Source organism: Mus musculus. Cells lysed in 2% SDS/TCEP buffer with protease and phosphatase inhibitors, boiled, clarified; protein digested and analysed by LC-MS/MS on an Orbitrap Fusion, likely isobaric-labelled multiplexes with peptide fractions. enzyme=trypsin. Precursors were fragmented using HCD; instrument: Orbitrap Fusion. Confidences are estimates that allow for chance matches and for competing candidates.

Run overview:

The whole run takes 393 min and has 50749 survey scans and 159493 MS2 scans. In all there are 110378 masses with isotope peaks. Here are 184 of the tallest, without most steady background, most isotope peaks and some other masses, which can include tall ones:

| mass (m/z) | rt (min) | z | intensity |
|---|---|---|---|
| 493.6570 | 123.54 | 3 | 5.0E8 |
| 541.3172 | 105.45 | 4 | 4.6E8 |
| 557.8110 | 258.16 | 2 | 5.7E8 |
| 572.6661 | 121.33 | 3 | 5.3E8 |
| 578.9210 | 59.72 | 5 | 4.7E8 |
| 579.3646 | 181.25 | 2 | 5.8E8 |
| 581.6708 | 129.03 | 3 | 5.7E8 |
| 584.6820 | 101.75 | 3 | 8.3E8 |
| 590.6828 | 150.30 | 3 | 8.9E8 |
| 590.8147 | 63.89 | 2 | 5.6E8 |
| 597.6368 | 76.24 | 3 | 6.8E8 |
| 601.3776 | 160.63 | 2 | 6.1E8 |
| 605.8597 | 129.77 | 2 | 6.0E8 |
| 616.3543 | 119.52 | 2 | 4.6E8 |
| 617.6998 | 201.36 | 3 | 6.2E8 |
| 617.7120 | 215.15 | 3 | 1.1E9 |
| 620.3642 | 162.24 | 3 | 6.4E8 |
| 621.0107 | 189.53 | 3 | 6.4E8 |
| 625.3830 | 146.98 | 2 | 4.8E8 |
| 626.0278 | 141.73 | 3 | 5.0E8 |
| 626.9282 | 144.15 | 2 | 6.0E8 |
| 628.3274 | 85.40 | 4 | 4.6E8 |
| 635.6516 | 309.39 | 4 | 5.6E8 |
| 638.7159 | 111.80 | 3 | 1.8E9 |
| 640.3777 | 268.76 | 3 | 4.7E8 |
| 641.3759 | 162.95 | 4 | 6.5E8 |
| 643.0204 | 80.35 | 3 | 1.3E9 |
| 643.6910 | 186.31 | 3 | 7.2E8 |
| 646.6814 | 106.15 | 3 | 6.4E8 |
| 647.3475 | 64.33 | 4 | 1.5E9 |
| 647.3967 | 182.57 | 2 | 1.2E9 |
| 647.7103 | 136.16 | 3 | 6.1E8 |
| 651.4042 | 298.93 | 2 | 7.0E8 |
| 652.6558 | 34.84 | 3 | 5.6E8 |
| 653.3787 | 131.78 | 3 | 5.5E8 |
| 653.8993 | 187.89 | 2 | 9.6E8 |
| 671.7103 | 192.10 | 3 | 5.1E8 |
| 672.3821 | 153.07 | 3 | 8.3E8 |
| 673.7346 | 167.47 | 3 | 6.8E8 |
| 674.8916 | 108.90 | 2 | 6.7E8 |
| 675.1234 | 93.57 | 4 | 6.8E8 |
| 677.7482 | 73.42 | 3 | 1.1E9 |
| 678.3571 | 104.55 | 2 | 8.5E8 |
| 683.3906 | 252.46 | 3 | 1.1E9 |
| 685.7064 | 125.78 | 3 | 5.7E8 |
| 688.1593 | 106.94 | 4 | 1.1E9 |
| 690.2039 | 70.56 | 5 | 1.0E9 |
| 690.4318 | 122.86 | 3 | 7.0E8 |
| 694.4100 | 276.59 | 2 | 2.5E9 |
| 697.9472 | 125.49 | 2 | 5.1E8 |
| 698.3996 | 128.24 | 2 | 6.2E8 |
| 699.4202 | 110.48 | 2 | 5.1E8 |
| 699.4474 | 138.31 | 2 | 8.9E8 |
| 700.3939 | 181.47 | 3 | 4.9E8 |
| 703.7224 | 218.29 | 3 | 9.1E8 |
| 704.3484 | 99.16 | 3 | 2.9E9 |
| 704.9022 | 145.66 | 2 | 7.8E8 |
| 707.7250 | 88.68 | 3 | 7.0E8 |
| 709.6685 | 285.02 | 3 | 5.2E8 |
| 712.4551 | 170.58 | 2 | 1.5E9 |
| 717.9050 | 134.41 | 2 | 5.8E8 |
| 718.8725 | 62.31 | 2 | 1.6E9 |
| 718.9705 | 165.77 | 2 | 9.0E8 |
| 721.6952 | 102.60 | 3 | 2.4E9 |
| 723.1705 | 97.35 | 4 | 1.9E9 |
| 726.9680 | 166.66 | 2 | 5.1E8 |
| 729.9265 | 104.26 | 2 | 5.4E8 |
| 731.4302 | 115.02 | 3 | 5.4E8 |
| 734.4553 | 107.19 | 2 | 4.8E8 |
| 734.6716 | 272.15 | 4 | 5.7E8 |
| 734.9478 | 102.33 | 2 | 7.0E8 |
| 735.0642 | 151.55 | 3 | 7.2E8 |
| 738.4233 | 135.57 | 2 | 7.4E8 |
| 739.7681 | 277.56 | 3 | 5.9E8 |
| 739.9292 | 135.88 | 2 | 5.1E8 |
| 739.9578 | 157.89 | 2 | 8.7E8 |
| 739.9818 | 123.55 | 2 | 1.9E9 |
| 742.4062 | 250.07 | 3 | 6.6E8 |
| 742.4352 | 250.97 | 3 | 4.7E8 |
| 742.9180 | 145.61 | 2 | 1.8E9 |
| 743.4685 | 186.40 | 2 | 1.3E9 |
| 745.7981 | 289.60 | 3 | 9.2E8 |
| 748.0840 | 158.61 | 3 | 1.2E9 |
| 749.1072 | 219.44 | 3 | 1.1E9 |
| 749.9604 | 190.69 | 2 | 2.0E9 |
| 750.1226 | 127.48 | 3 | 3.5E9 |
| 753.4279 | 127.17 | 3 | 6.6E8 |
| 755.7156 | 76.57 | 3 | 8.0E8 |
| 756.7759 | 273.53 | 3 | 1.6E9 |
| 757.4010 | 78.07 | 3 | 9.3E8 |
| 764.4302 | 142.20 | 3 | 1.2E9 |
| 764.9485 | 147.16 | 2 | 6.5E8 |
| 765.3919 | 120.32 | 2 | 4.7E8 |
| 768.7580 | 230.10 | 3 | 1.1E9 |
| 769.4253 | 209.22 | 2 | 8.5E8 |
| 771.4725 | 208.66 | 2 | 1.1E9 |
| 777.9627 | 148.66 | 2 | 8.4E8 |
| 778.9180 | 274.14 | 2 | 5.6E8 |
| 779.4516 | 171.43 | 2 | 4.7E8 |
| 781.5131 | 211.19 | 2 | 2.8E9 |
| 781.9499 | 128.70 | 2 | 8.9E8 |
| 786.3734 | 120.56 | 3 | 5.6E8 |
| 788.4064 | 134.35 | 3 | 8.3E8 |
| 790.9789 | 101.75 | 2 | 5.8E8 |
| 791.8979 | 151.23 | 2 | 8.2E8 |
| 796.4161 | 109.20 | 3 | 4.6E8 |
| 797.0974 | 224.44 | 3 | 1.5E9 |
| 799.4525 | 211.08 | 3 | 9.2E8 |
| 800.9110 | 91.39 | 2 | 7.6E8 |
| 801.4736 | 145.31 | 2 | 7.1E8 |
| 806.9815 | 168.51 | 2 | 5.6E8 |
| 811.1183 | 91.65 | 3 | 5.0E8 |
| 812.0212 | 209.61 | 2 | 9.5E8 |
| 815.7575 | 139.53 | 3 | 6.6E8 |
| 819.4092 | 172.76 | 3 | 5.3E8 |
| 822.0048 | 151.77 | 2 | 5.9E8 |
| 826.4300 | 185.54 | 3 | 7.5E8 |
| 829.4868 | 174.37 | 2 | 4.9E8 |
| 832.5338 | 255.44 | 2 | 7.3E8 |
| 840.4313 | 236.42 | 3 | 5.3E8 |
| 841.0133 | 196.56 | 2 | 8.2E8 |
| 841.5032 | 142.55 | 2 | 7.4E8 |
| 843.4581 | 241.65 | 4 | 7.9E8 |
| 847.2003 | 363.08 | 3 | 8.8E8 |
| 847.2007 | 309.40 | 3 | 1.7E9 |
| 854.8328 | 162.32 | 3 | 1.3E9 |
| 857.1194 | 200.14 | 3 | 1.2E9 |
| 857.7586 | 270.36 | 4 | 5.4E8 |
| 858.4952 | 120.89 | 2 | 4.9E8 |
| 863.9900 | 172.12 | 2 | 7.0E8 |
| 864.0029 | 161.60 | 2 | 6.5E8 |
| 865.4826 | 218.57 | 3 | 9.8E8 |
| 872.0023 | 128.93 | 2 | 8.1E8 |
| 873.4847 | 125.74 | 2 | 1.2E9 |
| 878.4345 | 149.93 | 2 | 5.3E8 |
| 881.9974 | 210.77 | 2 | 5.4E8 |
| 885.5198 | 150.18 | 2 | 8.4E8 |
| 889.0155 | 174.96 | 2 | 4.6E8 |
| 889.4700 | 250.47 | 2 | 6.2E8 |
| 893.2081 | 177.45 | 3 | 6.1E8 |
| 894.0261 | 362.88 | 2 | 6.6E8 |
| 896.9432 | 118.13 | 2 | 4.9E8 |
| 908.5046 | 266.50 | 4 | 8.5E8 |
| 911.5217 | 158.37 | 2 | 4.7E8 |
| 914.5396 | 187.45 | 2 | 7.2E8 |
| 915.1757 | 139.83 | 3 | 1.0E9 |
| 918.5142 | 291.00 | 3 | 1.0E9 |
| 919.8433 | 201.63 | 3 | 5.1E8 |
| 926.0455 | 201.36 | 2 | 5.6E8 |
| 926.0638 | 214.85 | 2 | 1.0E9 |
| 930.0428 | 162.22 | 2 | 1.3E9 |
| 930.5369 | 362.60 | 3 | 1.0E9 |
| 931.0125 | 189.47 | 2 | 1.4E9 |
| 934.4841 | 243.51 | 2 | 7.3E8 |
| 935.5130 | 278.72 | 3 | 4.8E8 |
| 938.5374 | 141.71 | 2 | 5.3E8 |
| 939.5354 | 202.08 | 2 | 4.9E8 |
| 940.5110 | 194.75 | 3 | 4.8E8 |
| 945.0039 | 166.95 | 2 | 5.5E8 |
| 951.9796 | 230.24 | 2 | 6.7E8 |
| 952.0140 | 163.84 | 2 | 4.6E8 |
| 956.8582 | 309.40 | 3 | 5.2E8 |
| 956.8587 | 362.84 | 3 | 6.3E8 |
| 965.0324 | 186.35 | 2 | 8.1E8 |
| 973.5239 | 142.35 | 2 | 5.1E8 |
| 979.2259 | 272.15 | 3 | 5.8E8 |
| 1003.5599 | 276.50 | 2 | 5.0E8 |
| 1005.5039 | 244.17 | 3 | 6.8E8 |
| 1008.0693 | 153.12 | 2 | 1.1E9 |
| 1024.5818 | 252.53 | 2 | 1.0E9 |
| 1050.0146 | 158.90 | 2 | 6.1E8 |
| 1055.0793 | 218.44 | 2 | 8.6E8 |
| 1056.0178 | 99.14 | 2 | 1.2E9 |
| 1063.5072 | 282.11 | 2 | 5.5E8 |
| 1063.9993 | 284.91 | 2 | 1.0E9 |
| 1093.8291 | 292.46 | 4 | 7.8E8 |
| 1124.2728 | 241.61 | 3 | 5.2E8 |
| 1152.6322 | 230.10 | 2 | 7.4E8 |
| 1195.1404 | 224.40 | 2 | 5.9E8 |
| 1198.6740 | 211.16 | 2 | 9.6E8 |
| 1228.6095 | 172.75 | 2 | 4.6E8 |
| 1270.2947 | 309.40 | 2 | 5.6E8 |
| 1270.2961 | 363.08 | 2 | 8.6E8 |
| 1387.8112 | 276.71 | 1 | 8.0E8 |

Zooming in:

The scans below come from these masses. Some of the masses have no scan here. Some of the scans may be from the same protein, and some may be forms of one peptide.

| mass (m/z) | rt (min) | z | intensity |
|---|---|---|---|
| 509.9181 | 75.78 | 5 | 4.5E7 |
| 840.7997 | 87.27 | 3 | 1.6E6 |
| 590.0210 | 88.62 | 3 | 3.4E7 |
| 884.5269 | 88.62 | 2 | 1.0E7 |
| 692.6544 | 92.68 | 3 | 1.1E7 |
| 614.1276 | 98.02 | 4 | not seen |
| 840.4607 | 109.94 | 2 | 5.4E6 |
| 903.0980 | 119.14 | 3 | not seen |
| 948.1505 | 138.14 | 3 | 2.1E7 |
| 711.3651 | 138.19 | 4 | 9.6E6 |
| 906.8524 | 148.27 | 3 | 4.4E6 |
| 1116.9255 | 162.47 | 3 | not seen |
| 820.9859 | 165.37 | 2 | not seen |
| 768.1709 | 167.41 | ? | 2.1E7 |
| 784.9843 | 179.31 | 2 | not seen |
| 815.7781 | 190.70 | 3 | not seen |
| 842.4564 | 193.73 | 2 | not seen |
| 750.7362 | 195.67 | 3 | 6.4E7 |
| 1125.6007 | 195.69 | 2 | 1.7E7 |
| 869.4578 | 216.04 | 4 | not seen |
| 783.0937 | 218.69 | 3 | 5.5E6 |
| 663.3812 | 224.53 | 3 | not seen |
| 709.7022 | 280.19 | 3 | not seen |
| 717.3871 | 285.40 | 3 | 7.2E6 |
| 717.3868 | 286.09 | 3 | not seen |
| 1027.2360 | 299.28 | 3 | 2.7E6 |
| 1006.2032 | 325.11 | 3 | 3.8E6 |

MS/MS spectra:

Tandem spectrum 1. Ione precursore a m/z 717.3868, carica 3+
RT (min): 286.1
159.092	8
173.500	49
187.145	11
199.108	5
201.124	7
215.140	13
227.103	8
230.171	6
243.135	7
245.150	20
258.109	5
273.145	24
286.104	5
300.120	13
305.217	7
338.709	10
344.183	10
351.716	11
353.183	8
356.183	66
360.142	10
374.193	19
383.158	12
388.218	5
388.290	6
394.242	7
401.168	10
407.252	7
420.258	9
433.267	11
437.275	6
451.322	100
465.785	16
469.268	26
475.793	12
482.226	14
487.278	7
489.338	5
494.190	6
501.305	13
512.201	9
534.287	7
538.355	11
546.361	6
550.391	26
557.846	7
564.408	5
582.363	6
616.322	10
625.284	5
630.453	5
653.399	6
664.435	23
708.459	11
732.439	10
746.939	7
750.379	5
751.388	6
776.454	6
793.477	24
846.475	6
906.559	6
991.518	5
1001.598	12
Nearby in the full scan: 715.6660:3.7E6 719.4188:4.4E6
Call: [TMTpro]-ALGWPSLAAAIHAQVPED - 0.65
From: Ribonuclease H2 subunit C (Rnaseh2c, Q9CQ18), if the peptide is right
Fragment annotation:
159.09,immonium W
305.22,tag ion
360.14,y3
489.34,b2
546.36,b3
732.44,b4
746.94,b12++

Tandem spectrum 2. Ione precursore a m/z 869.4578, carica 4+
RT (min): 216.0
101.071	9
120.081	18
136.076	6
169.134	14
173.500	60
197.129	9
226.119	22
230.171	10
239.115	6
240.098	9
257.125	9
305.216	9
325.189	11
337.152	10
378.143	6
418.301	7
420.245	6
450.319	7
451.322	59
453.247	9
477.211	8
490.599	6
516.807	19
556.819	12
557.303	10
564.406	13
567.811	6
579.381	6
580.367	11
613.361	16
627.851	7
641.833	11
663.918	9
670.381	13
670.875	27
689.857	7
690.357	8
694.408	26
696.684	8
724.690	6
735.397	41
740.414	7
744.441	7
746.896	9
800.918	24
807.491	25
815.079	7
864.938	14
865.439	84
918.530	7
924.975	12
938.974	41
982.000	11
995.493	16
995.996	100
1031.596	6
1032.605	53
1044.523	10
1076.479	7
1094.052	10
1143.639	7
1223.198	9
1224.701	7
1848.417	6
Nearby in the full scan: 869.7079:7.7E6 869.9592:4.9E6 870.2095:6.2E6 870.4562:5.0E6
Call: [TMTpro]-DMEK[TMTpro]LDEMEFNPVQQPQLNEK[TMTpro] - 0.99
From: WW domain-binding protein 11 (Wbp11, Q923D5)
Fragment annotation:
101.07,immonium Q
120.08,immonium F
169.13,internal-PV-CO
197.13,internal-PV
226.12,internal-QP
257.13,internal-QQ
305.22,tag ion
325.19,internal-PVQ
420.25,b1
451.32,y1
453.25,internal-PVQQ
516.81,y6++
556.82,b4++
580.37,y2
613.36,b5++
670.88,b6++
694.41,y3
735.40,b7++
800.92,b8++
807.49,y4
865.44,b9++
918.53,y5-NH3
938.97,b10++
996.00,b11++
1032.61,y6
1044.52,b12++
1094.05,b13++
1143.64,y7-NH3

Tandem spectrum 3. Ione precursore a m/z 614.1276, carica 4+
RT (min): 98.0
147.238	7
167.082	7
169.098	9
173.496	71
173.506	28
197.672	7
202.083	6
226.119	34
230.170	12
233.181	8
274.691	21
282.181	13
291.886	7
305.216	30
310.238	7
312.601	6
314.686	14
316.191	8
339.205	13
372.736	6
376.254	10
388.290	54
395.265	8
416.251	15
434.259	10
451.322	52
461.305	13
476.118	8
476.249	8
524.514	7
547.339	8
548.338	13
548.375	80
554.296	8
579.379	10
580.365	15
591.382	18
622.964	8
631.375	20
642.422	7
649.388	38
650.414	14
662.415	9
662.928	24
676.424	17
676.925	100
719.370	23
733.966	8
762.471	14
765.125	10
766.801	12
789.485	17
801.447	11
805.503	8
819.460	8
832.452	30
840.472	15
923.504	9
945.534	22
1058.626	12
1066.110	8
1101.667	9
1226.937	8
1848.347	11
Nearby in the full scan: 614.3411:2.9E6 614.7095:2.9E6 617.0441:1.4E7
Call: [TMTpro]-ATATISAK[TMTpro]PQITNPK[TMTpro] - 0.99
From: WW domain-binding protein 11 (Wbp11, Q923D5)
Fragment annotation:
274.69,y2++
305.22,tag ion
339.21,internal-PQI
376.25,b1
451.32,y1
548.34,b3
548.38,y2
554.30,internal-PQITN
591.38,internal-SAK[TMTpro]
631.38,b4-H2O
649.39,b4
662.42,y3
676.93,b8++
762.47,b5
789.49,b10++
1101.67,y7

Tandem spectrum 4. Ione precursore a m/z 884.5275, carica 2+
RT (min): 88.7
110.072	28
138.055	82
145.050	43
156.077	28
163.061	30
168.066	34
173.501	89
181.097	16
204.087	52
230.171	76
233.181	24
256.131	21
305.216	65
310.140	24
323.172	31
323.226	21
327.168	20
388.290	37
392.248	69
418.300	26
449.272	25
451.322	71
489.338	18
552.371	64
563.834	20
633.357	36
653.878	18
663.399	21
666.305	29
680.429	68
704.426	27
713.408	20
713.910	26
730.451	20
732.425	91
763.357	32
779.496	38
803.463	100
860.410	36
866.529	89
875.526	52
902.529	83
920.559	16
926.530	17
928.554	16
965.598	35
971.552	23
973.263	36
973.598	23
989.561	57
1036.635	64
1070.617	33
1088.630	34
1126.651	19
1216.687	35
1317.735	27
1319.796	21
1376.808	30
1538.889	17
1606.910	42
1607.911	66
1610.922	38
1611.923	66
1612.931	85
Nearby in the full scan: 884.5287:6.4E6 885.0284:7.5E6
Call: [TMTpro]-SGPSVAVSVQTK[TMTpro] - 0.99
From: WW domain-binding protein 11 (Wbp11, Q923D5)
Fragment annotation:
305.22,tag ion
392.25,b1
449.27,b2
451.32,y1
552.37,y2
633.36,b4
663.40,y3-NH3
680.43,y3
704.43,a5
732.43,b5
779.50,y4
803.46,b6
866.53,y5
875.53,p-H2O++
902.53,b7
965.60,y6
971.55,b8-H2O
989.56,b8
1036.64,y7
1070.62,b9-H2O
1088.63,b9
1216.69,b10
1317.74,b11
1319.80,y10
1376.81,y11
Likely also present: [TMTpro]-RPTTPAPTPTTPPQPPDPSK[TMTpro]PPPGPMQH (4+, m/z 883.98): y1 156.08, y6 666.31, y7 763.36, y8 860.41, b6 928.55, b8 1126.65

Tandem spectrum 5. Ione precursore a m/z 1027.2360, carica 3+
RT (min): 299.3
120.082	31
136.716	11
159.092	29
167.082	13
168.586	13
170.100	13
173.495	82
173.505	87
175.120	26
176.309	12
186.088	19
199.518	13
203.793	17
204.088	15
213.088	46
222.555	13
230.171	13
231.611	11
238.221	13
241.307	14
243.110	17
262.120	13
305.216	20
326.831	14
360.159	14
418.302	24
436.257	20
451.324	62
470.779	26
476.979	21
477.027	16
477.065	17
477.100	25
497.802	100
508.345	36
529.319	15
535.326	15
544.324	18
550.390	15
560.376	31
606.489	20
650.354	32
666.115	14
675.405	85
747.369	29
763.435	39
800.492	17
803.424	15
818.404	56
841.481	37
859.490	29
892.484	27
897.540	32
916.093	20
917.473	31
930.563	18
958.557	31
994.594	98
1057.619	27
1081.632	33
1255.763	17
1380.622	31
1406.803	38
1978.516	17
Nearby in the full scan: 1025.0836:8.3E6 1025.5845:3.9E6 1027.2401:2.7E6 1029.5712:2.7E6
Call: [TMTpro]-LAADPSVVNLGQGFPDISPPSYVK[TMTpro] - 0.99
From: Kynurenine--oxoglutarate transaminase 3 (Kyat3, Q71RI9)
Fragment annotation:
120.08,immonium F
243.11,internal-GQG
305.22,tag ion
360.16,internal-FPD
418.30,b1
451.32,y1
497.80,y6++
550.39,y2
560.38,b3
675.41,b4
800.49,y4
841.48,b6-H2O
859.49,b6
897.54,y5
930.56,a7
958.56,b7
994.59,y6
1057.62,b8
1081.63,y7
1406.80,y10

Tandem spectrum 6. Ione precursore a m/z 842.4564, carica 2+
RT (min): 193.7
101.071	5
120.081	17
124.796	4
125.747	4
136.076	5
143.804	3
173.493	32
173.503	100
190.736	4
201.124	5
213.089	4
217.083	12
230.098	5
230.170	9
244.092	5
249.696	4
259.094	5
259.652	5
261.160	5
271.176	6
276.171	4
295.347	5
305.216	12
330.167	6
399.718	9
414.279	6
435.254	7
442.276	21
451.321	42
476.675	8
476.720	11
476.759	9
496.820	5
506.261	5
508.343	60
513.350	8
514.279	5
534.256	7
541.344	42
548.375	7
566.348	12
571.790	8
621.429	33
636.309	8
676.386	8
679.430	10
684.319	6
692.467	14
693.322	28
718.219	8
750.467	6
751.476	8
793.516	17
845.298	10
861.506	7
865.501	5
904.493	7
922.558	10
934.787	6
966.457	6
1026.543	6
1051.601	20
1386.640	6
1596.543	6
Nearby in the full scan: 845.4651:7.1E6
Call: TDIFGVEETAIGK[TMTpro] - 0.99
From: Splicing factor 3A subunit 1 (Sf3a1, Q8K4Z5)
Fragment annotation:
120.08,immonium F
217.08,b2
305.22,tag ion
330.17,b3
451.32,y1
506.26,a5
508.34,y2
534.26,b5
621.43,y3
692.47,y4
793.52,y5
922.56,y6
1051.60,y7

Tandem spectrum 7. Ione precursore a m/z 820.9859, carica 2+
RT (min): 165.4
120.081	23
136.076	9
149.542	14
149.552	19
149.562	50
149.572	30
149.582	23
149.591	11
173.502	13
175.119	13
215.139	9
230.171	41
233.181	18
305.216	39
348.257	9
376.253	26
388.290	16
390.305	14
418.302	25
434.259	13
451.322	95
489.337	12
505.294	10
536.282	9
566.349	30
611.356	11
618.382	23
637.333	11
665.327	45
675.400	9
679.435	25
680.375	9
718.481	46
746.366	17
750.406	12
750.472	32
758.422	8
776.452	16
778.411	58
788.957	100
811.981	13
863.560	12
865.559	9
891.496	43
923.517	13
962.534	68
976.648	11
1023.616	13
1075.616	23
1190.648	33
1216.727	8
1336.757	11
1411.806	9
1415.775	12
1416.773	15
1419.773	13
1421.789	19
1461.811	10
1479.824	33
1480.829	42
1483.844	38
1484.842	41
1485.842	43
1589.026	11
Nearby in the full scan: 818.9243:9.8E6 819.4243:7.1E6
Call: [TMTpro]-AC[Carbamidomethyl]ELLAIDK[TMTpro] - 0.90
From: Isoform ICAD-S of DNA fragmentation factor subunit alpha (Dffa, O54786-2) (or a close relative)
Fragment annotation:
305.22,tag ion
348.26,a1
376.25,b1
451.32,y1
536.28,b2
566.35,y2
637.33,a3
665.33,b3
679.44,y3
750.47,y4
778.41,b4
811.98,p-H2O++
863.56,y5
891.50,b5
962.53,b6
976.65,y6
1075.62,b7
1190.65,b8

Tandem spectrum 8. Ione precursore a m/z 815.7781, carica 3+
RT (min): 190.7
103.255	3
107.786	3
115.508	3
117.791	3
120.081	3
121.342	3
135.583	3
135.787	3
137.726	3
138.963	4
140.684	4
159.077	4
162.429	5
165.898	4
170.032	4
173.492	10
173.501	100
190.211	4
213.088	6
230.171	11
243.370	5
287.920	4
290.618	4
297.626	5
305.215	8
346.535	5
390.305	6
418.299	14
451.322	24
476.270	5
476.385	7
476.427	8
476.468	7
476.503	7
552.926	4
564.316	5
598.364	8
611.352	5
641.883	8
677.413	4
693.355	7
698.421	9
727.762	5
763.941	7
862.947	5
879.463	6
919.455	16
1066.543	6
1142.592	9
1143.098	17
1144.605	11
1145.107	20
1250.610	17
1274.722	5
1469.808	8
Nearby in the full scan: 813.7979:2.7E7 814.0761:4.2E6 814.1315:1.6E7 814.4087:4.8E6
Call: [TMTpro]-LK[TMTpro]TEDSLMPEEEFLR - 0.99
From: Splicing factor 3A subunit 1 (Sf3a1, Q8K4Z5)
Fragment annotation:
120.08,immonium F
305.22,tag ion
390.31,a1
418.30,b1
564.32,y4
598.36,b5++
641.88,b6++
693.36,y5
698.42,b7++
763.94,b8++
919.46,y7
1250.61,y10

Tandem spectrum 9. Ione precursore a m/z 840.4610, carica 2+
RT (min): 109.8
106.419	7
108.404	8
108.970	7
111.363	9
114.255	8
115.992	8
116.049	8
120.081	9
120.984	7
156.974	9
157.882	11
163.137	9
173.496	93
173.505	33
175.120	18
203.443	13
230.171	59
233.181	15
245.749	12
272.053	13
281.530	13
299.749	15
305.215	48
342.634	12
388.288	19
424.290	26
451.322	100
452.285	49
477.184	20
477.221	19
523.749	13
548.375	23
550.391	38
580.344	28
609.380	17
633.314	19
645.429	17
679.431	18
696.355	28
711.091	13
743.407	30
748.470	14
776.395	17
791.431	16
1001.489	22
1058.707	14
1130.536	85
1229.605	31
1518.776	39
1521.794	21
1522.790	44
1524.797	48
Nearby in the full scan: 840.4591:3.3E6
Call: [TMTpro]-FQYEEEVK[TMTpro] - 0.99
From: Crooked neck-like protein 1 (Crnkl1, P63154)
Fragment annotation:
120.08,immonium F
305.22,tag ion
424.29,a1
451.32,y1
452.29,b1
550.39,y2
580.34,b2
679.43,y3
743.41,b3
1001.49,b5
1130.54,b6
1229.61,b7

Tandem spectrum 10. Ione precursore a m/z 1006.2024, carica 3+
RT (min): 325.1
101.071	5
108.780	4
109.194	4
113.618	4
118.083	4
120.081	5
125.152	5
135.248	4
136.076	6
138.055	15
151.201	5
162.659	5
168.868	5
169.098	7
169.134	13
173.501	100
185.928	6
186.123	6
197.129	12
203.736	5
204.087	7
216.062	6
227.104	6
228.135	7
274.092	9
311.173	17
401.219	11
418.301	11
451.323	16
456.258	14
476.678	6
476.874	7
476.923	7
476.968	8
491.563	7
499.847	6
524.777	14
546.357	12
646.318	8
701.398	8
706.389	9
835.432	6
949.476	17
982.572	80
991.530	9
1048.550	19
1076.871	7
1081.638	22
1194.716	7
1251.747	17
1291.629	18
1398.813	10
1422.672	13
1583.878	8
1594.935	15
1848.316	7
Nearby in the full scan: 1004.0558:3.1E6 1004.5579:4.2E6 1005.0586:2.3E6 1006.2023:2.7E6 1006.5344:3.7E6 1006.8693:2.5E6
Call: [TMTpro]-LQC[Carbamidomethyl]ENVQDMPVFGIVPAIIQTPSR - 0.99
From: Disintegrin and metalloproteinase domain-containing protein 9 (Adam9, Q61072)
Fragment annotation:
101.07,immonium Q
120.08,immonium F
169.10,internal-PA
169.13,internal-PV-CO
197.13,internal-PV
228.14,internal-VQ
401.22,internal-PVFG
418.30,b1
546.36,b2
701.40,y6
706.39,b3
835.43,b4
949.48,b5
982.57,y9
1048.55,b6
1081.64,y10
1194.72,y11
1251.75,y12
1291.63,b8
1398.81,y13
1422.67,b9
1594.94,y15

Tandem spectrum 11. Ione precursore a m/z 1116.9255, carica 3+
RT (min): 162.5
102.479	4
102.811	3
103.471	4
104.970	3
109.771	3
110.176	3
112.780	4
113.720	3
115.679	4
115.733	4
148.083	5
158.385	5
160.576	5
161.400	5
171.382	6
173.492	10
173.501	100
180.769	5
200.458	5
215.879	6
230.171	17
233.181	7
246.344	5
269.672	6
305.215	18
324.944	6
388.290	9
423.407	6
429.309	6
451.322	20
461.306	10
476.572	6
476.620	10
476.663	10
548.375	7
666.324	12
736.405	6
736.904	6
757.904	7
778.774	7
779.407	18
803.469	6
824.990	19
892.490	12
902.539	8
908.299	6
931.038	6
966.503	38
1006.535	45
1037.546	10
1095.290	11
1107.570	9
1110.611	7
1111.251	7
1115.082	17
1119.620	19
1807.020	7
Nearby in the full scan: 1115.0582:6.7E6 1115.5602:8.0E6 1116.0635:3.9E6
Call: [TMTpro]-GGSC[Carbamidomethyl]LLNIPK[TMTpro]PDEAYSAPSC[Carbamidomethyl]GNK[TMTpro] via the M+1 peak - 0.90
From: Disintegrin and metalloproteinase domain-containing protein 9 (Adam9, Q61072)
Fragment annotation:
305.22,tag ion
451.32,y1
666.32,b4
779.41,b5
824.99,b10++
892.49,b6
931.04,b12++
966.50,y6
1006.54,b7
1037.55,y7
1115.08,y15++
1119.62,b8

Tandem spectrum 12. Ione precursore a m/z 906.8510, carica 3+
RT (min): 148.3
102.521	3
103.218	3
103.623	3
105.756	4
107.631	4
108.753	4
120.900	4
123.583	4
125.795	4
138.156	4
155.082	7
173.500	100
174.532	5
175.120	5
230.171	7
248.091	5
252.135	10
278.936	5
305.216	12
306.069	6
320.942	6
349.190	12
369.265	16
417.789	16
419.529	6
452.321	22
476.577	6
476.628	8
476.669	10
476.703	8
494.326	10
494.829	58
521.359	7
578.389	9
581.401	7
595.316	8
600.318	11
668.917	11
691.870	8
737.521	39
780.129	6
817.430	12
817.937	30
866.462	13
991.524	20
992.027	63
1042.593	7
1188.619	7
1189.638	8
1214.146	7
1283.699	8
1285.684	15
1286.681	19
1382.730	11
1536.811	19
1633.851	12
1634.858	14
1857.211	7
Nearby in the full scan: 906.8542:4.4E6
Call: [TMTpro]-K[TMTpro]PPGPPPGPPPPQVLQMYGR - 0.99
From: WW domain-binding protein 11 (Wbp11, Q923D5)
Fragment annotation:
175.12,y1
252.14,internal-PPG
305.22,tag ion
349.19,internal-PPGP
369.27,b1++
417.79,b2++
494.83,b4++
668.92,b8++
691.87,y12++
737.52,b1
817.43,y15++
866.46,y7
991.52,y19++
1188.62,y10
1285.68,y11
1286.68,y11 isotope
1382.73,y12
1536.81,y14
1633.85,y15
1634.86,y15 isotope

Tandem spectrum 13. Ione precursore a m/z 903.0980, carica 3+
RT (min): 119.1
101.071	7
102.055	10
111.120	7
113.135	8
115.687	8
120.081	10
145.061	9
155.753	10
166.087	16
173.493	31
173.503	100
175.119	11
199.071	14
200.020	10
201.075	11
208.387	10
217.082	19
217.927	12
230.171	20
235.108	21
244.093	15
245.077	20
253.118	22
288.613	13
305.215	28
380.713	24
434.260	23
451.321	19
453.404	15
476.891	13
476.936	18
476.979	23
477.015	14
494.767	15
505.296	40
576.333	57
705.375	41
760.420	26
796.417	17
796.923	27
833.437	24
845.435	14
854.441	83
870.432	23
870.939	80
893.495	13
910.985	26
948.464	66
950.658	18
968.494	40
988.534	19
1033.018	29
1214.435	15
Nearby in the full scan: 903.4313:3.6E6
Call: [TMTpro]-EAAEQDPDK[TMTpro]DIDESESSSF - 0.99
From: Crooked neck-like protein 1 (Crnkl1, P63154)
Fragment annotation:
101.07,immonium Q
102.06,immonium E
120.08,immonium F
166.09,y1
199.07,internal-ES-H2O
217.08,internal-ES
235.11,y2-H2O
244.09,internal-QD
245.08,internal-DE
253.12,y2
305.22,tag ion
434.26,b1
505.30,b2
576.33,b3
705.38,b4
760.42,internal-DPDK[TMTpro]
796.92,b9++
833.44,b5
845.44,b10-H2O++
854.44,b10++
910.99,b11++
948.46,b6
968.49,b12++
988.53,internal-PDK[TMTpro]DID
1033.02,b13++

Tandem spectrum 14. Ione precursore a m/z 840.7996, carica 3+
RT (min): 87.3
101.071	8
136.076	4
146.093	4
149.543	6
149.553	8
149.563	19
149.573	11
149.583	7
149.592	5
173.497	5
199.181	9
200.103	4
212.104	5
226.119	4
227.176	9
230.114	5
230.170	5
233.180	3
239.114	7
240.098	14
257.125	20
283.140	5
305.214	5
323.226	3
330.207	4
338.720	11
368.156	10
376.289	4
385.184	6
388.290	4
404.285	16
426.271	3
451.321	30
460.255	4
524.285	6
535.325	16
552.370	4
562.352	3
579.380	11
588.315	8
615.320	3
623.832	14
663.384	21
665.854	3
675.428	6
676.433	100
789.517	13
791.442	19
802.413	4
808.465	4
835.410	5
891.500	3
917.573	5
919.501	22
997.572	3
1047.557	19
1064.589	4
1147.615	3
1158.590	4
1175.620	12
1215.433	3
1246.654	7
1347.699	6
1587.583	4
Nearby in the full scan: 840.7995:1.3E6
Call: [TMTpro]-VMQQQQQATQQQLPQK[TMTpro] - 0.99
From: Splicing factor 3A subunit 1 (Sf3a1, Q8K4Z5)
Fragment annotation:
101.07,immonium Q
200.10,internal-QA
212.10,internal-TQ-H2O
226.12,internal-PQ
230.11,internal-TQ
257.13,internal-QQ
305.21,tag ion
330.21,y3-NH3++
338.72,y3++
376.29,a1
385.18,internal-QQQ
404.29,b1
451.32,y1
535.33,b2
562.35,y2-NH3
579.38,y2
663.38,b3
676.43,y3
789.52,y4
791.44,b4
891.50,a5
917.57,y5
919.50,b5
1047.56,b6
1158.59,b7-NH3
1175.62,b7
1246.65,b8
1347.70,b9

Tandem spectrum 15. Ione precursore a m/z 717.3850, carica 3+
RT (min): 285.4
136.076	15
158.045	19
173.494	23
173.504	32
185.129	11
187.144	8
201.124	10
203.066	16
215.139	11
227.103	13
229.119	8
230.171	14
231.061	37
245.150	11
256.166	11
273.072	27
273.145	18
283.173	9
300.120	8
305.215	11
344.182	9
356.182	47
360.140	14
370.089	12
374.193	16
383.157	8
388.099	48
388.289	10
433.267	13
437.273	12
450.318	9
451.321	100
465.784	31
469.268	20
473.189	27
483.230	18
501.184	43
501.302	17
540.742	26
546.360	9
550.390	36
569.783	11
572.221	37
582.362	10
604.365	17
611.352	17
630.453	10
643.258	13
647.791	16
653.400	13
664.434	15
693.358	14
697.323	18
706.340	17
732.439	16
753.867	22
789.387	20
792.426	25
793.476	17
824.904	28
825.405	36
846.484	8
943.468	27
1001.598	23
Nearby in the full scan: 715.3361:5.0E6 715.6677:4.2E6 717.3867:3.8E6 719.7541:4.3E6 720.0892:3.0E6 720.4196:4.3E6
Call: [TMTpro]-ALGWPSLAAAIHAQVPED - 0.50
From: Ribonuclease H2 subunit C (Rnaseh2c, Q9CQ18), if the peptide is right
Fragment annotation:
305.22,tag ion
360.14,y3
546.36,b3
732.44,b4
846.48,b14++

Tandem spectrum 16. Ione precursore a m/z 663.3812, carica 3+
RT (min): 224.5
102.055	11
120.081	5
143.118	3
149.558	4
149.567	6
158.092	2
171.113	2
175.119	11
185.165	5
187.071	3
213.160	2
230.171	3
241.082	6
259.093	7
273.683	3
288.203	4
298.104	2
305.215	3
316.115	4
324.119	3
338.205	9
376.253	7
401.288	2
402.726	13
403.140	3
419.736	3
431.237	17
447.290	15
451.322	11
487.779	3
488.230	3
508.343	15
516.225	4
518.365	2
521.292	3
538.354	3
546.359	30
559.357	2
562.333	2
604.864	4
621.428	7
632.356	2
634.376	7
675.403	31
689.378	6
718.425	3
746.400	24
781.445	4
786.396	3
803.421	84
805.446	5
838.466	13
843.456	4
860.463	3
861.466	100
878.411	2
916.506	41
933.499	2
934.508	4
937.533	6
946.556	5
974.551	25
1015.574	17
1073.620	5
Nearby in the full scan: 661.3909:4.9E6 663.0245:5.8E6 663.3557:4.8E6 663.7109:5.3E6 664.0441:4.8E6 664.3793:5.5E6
Relative to scan 6, this peptide measures about 304.22 Da heavier. Recurring here: that scan's y1, y2 and y3. Shifted by that mass: that scan's b3 to 634.38, b5 to 838.47.
Call: [TMTpro]-TDIFGVEETAIGK[TMTpro] - 0.90
From: Splicing factor 3A subunit 1 (Sf3a1, Q8K4Z5)
Fragment annotation:
102.06,immonium E
120.08,immonium F
305.22,tag ion
451.32,y1
508.34,y2
521.29,b2
621.43,y3
634.38,b3
781.45,b4
838.47,b5
937.53,b6

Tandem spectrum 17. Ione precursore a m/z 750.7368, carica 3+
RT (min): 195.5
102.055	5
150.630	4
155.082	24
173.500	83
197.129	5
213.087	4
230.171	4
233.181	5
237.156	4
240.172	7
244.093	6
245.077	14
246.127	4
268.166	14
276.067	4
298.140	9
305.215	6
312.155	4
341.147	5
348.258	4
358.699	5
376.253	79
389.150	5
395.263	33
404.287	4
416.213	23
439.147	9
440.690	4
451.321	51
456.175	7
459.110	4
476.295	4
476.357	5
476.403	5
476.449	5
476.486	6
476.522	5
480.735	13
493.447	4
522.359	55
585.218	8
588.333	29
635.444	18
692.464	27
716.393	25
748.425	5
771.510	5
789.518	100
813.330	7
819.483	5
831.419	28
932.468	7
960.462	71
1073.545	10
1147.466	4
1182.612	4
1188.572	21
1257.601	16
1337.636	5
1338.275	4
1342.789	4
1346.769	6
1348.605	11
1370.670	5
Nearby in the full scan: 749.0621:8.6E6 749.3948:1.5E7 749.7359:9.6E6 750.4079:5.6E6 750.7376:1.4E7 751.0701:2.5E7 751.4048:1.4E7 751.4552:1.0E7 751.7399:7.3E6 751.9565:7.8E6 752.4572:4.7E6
Call: [TMTpro]-APDQDEIDC[Carbamidomethyl]LPGLAK[TMTpro] - 0.99
From: Lysosomal protective protein (Ctsa, P16675)
Fragment annotation:
102.06,immonium E
155.08,internal-PG
213.09,internal-PD
244.09,internal-DQ
245.08,internal-DE
268.17,internal-LPG
276.07,internal-DC[Carbamidomethyl]
305.22,tag ion
341.15,internal-PDQ
348.26,a1
376.25,b1
389.15,internal-IDC[Carbamidomethyl]
395.26,y5++
451.32,y1
456.18,internal-PDQD
522.36,y2
585.22,internal-PDQDE
588.33,b3
635.44,y3
692.46,y4
716.39,b4
789.52,y5
831.42,b5
932.47,a6
960.46,b6
1073.55,b7
1188.57,b8
1348.61,b9

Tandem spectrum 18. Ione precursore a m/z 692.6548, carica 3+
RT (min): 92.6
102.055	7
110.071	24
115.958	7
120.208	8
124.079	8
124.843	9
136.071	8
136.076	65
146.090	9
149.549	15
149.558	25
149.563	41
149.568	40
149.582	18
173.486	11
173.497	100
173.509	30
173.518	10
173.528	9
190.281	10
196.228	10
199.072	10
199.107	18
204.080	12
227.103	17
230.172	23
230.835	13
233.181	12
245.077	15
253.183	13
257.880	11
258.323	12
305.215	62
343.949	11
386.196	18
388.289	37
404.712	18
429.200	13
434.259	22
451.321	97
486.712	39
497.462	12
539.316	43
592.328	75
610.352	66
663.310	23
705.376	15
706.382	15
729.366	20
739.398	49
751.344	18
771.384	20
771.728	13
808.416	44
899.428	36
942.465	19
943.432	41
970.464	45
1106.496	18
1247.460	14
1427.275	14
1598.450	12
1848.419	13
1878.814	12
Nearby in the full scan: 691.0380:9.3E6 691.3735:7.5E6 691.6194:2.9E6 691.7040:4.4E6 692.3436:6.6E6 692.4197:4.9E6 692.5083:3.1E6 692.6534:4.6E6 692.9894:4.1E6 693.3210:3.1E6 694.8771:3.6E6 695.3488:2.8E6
Call: [TMTpro]-SFAEC[Carbamidomethyl]AYGDC[Carbamidomethyl]C[Carbamidomethyl]K[TMTpro] - 0.99
From: Disintegrin and metalloproteinase domain-containing protein 9 (Adam9, Q61072)
Fragment annotation:
102.06,immonium E
136.08,immonium Y
305.22,tag ion
386.20,y3++
451.32,y1
539.32,b2
610.35,b3
739.40,b4
771.38,y3
899.43,b5
942.47,a6
943.43,y5
970.46,b6
1106.50,y6

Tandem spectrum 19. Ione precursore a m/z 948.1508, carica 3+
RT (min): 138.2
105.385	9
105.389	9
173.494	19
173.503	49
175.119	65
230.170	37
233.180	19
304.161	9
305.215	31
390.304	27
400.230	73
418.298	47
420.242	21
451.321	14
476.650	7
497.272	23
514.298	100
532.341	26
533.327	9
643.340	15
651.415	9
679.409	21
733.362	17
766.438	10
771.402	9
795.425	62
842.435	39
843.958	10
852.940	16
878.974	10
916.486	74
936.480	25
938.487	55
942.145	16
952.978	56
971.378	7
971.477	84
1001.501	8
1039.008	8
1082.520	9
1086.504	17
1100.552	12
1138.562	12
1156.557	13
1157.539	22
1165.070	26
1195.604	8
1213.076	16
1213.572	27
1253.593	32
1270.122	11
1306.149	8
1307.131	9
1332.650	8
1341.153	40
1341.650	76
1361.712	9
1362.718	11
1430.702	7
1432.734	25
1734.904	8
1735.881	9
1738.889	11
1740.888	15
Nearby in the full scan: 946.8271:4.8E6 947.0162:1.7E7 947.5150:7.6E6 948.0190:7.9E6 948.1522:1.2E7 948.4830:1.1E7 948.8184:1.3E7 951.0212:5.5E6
Call: [TMTpro]-LNFSGDAEDK[TMTpro]ADEAQEPLER - 0.99
From: Ribonuclease H2 subunit C (Rnaseh2c, Q9CQ18)
Fragment annotation:
175.12,y1
304.16,y2
305.22,tag ion
390.30,a1
418.30,b1
497.27,y4-NH3
514.30,y4
532.34,b2
643.34,y5
651.42,a3
679.41,b3
766.44,b4
771.40,y6
795.43,y11++
842.44,y7
852.94,y12++
878.97,b11++
936.48,b12++
938.49,b6
942.15,p-H2O+++
952.98,y14++
971.48,y8
1039.01,y16++
1082.52,y17++
1086.50,y9
1100.55,b15++
1138.56,b8
1156.56,b16-NH3++
1157.54,y10
1165.07,b16++
1213.08,y19++
1213.57,y19++ isotope
1253.59,b9

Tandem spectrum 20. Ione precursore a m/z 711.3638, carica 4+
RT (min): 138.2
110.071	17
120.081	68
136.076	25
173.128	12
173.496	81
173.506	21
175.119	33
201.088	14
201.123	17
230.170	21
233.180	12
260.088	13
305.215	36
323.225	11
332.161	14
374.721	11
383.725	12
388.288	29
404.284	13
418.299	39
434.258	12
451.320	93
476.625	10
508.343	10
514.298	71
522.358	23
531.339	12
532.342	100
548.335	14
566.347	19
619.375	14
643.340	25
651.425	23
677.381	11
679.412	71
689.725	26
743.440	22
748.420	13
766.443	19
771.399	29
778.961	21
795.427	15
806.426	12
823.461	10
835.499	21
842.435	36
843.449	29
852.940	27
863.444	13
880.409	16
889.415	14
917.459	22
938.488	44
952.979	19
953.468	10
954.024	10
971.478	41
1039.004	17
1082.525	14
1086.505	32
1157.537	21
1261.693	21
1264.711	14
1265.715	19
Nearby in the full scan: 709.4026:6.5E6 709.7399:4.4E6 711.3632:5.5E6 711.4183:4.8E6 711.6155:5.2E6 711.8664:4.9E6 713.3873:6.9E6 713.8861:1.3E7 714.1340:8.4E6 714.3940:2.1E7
The same neutral mass as scan 19, in a different charge state and at about the same time. Recurring here: scan 19's y8, y9, y10, y11++, y12++, y14++, y16++ and y17++.
Call: [TMTpro]-LNFSGDAEDK[TMTpro]ADEAQEPLER - 0.99
From: Ribonuclease H2 subunit C (Rnaseh2c, Q9CQ18)
Fragment annotation:
120.08,immonium F
175.12,y1
201.09,internal-AE
260.09,internal-SGD
305.22,tag ion
418.30,b1
514.30,y4
532.34,b2
548.34,internal-DK[TMTpro]
619.38,internal-DK[TMTpro]A
643.34,y5
677.38,internal-EDK[TMTpro]
679.41,b3
748.42,internal-AEDK[TMTpro]
766.44,b4
771.40,y6
795.43,y11++
823.46,b5
842.44,y7
843.45,b10++
852.94,y12++
917.46,y13++
938.49,b6
952.98,y14++
953.47,y8-H2O
971.48,y8
1039.00,y16++
1082.53,y17++
1086.51,y9
1157.54,y10

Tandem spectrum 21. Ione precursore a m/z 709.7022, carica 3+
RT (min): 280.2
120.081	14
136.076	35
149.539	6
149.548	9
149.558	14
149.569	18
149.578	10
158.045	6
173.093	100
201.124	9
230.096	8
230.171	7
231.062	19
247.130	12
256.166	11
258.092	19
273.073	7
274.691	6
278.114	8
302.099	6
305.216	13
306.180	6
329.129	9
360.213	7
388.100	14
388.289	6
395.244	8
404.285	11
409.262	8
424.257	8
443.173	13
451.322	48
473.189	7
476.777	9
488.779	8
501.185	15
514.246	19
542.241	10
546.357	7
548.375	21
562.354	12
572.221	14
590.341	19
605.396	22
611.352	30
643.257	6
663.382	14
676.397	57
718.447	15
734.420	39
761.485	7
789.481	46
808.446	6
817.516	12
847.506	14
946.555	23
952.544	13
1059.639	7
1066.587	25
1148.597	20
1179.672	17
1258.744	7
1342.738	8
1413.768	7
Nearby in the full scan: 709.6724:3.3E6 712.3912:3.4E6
Call: [TMTpro]-SGLNIYNLYAPC[Carbamidomethyl]AGGVPG - 0.99
From: Lysosomal protective protein (Ctsa, P16675)
Fragment annotation:
136.08,immonium Y
173.09,y2
305.22,tag ion
329.13,internal-APC[Carbamidomethyl]
443.17,internal-PC[Carbamidomethyl]AGG
542.24,internal-PC[Carbamidomethyl]AGGV
562.35,b3
676.40,b4
761.49,a5
789.48,b5
952.54,b6
1066.59,b7
1179.67,b8
1342.74,b9
1413.77,b10

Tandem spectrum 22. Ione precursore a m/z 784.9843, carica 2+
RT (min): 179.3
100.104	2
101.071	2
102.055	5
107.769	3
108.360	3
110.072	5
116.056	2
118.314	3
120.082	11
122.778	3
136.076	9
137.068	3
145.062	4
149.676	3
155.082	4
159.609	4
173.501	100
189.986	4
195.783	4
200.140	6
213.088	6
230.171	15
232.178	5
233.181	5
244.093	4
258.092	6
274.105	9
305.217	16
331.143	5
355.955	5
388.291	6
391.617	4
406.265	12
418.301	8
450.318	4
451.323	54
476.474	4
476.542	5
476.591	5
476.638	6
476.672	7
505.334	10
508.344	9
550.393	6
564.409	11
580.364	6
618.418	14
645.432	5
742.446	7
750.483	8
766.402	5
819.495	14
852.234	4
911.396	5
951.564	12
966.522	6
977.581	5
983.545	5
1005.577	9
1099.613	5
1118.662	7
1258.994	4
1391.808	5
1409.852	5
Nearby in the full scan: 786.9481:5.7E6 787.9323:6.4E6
Call: [TMTpro]-TVISNWIK[TMTpro] - 0.99
From: Crooked neck-like protein 1 (Crnkl1, P63154)
Fragment annotation:
305.22,tag ion
406.27,b1
451.32,y1
505.33,b2
564.41,y2
618.42,b3
750.48,y3
819.50,b5
951.56,y5
977.58,a6
1005.58,b6
1118.66,b7

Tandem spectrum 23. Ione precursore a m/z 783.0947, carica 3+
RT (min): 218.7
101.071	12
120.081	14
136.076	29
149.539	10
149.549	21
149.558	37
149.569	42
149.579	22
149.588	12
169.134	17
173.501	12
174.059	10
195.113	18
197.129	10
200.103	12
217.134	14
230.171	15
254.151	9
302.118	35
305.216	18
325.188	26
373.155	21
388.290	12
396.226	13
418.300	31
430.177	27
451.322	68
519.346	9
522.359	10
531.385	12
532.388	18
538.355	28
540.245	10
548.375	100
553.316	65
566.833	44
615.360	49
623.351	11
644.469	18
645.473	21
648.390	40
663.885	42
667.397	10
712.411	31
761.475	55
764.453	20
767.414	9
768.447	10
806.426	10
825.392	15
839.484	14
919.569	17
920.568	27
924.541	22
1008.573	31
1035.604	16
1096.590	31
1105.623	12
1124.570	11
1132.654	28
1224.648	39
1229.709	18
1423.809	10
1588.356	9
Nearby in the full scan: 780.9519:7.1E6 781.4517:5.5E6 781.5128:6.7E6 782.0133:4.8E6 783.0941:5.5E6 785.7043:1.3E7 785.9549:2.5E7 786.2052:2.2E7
Call: [Acetyl]-MQAGPVQAVPPPPPVATESK[TMTpro] - 0.99
From: Splicing factor 3A subunit 1 (Sf3a1, Q8K4Z5)
Fragment annotation:
101.07,immonium Q
174.06,b1
254.15,internal-GPV
302.12,b2
305.22,tag ion
325.19,internal-PVQ
373.16,b3
396.23,internal-PVQA
430.18,b4
451.32,y1
538.36,y2
566.83,y8++
615.36,y9++
663.89,y10++
667.40,y3
712.41,y11++
768.45,y4
825.39,b8
839.48,y5
1035.60,y7
1132.65,y8
1229.71,y9
1423.81,y11

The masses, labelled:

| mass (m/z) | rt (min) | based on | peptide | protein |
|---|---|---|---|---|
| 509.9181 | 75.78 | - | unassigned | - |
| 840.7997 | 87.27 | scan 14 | [TMTpro]-VMQQQQQATQQQLPQK[TMTpro] | Sf3a1 |
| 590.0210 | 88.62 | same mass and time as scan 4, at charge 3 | [TMTpro]-SGPSVAVSVQTK[TMTpro] | Wbp11 |
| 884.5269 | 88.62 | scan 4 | [TMTpro]-SGPSVAVSVQTK[TMTpro] | Wbp11 |
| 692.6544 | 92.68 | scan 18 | [TMTpro]-SFAEC[Carbamidomethyl]AYGDC[Carbamidomethyl]C[Carbamidomethyl]K[TMTpro] | Adam9 |
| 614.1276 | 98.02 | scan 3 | [TMTpro]-ATATISAK[TMTpro]PQITNPK[TMTpro] | Wbp11 |
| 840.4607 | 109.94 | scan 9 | [TMTpro]-FQYEEEVK[TMTpro] | Crnkl1 |
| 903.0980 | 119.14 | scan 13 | [TMTpro]-EAAEQDPDK[TMTpro]DIDESESSSF | Crnkl1 |
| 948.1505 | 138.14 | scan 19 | [TMTpro]-LNFSGDAEDK[TMTpro]ADEAQEPLER | Rnaseh2c |
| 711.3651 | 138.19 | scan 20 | [TMTpro]-LNFSGDAEDK[TMTpro]ADEAQEPLER | Rnaseh2c |
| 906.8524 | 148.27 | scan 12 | [TMTpro]-K[TMTpro]PPGPPPGPPPPQVLQMYGR | Wbp11 |
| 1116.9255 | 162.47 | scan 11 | [TMTpro]-GGSC[Carbamidomethyl]LLNIPK[TMTpro]PDEAYSAPSC[Carbamidomethyl]GNK[TMTpro] via the M+1 peak | Adam9 |
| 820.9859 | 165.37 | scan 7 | [TMTpro]-AC[Carbamidomethyl]ELLAIDK[TMTpro] | Dffa (or a close relative) |
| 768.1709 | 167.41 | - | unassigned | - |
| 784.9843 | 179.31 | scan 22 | [TMTpro]-TVISNWIK[TMTpro] | Crnkl1 |
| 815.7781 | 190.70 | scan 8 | [TMTpro]-LK[TMTpro]TEDSLMPEEEFLR | Sf3a1 |
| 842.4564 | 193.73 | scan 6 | TDIFGVEETAIGK[TMTpro] | Sf3a1 |
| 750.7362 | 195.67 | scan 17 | [TMTpro]-APDQDEIDC[Carbamidomethyl]LPGLAK[TMTpro] | Ctsa |
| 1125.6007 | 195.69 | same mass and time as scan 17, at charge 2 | [TMTpro]-APDQDEIDC[Carbamidomethyl]LPGLAK[TMTpro] | Ctsa |
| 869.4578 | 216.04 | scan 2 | [TMTpro]-DMEK[TMTpro]LDEMEFNPVQQPQLNEK[TMTpro] | Wbp11 |
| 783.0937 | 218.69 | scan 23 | [Acetyl]-MQAGPVQAVPPPPPVATESK[TMTpro] | Sf3a1 |
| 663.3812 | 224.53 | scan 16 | [TMTpro]-TDIFGVEETAIGK[TMTpro] | Sf3a1 |
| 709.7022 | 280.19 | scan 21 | [TMTpro]-SGLNIYNLYAPC[Carbamidomethyl]AGGVPG | Ctsa |
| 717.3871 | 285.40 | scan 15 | [TMTpro]-ALGWPSLAAAIHAQVPED (uncertain) | Rnaseh2c, if the peptide is right |
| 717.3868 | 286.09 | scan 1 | [TMTpro]-ALGWPSLAAAIHAQVPED (uncertain) | Rnaseh2c, if the peptide is right |
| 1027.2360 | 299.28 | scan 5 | [TMTpro]-LAADPSVVNLGQGFPDISPPSYVK[TMTpro] | Kyat3 |
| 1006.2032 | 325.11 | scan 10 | [TMTpro]-LQC[Carbamidomethyl]ENVQDMPVFGIVPAIIQTPSR | Adam9 |

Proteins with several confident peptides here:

- Scans 2, 3, 4 and 12: 4 peptides of WW domain-binding protein 11 (Wbp11, Q923D5). These scans cover residues 56-76, 198-217, 558-572 and 615-626 of its 641 residues.
- Scans 6, 8, 14, 16 and 23: 4 peptides of Splicing factor 3A subunit 1 (Sf3a1, Q8K4Z5). These scans cover residues 1-20, 116-131, 472-484 and 683-697 of its 791 residues.
- Scans 9, 13 and 22: 3 peptides of Crooked neck-like protein 1 (Crnkl1, P63154). These scans cover residues 79-86, 317-324 and 672-690 of its 690 residues.
- Scans 10, 11 and 18: 3 peptides of Disintegrin and metalloproteinase domain-containing protein 9 (Adam9, Q61072). These scans cover residues 398-420, 451-462 and 573-596 of its 845 residues.
- Scans 17 and 21: 2 peptides of Lysosomal protective protein (Ctsa, P16675). These scans cover residues 24-38 and 265-282 of its 474 residues.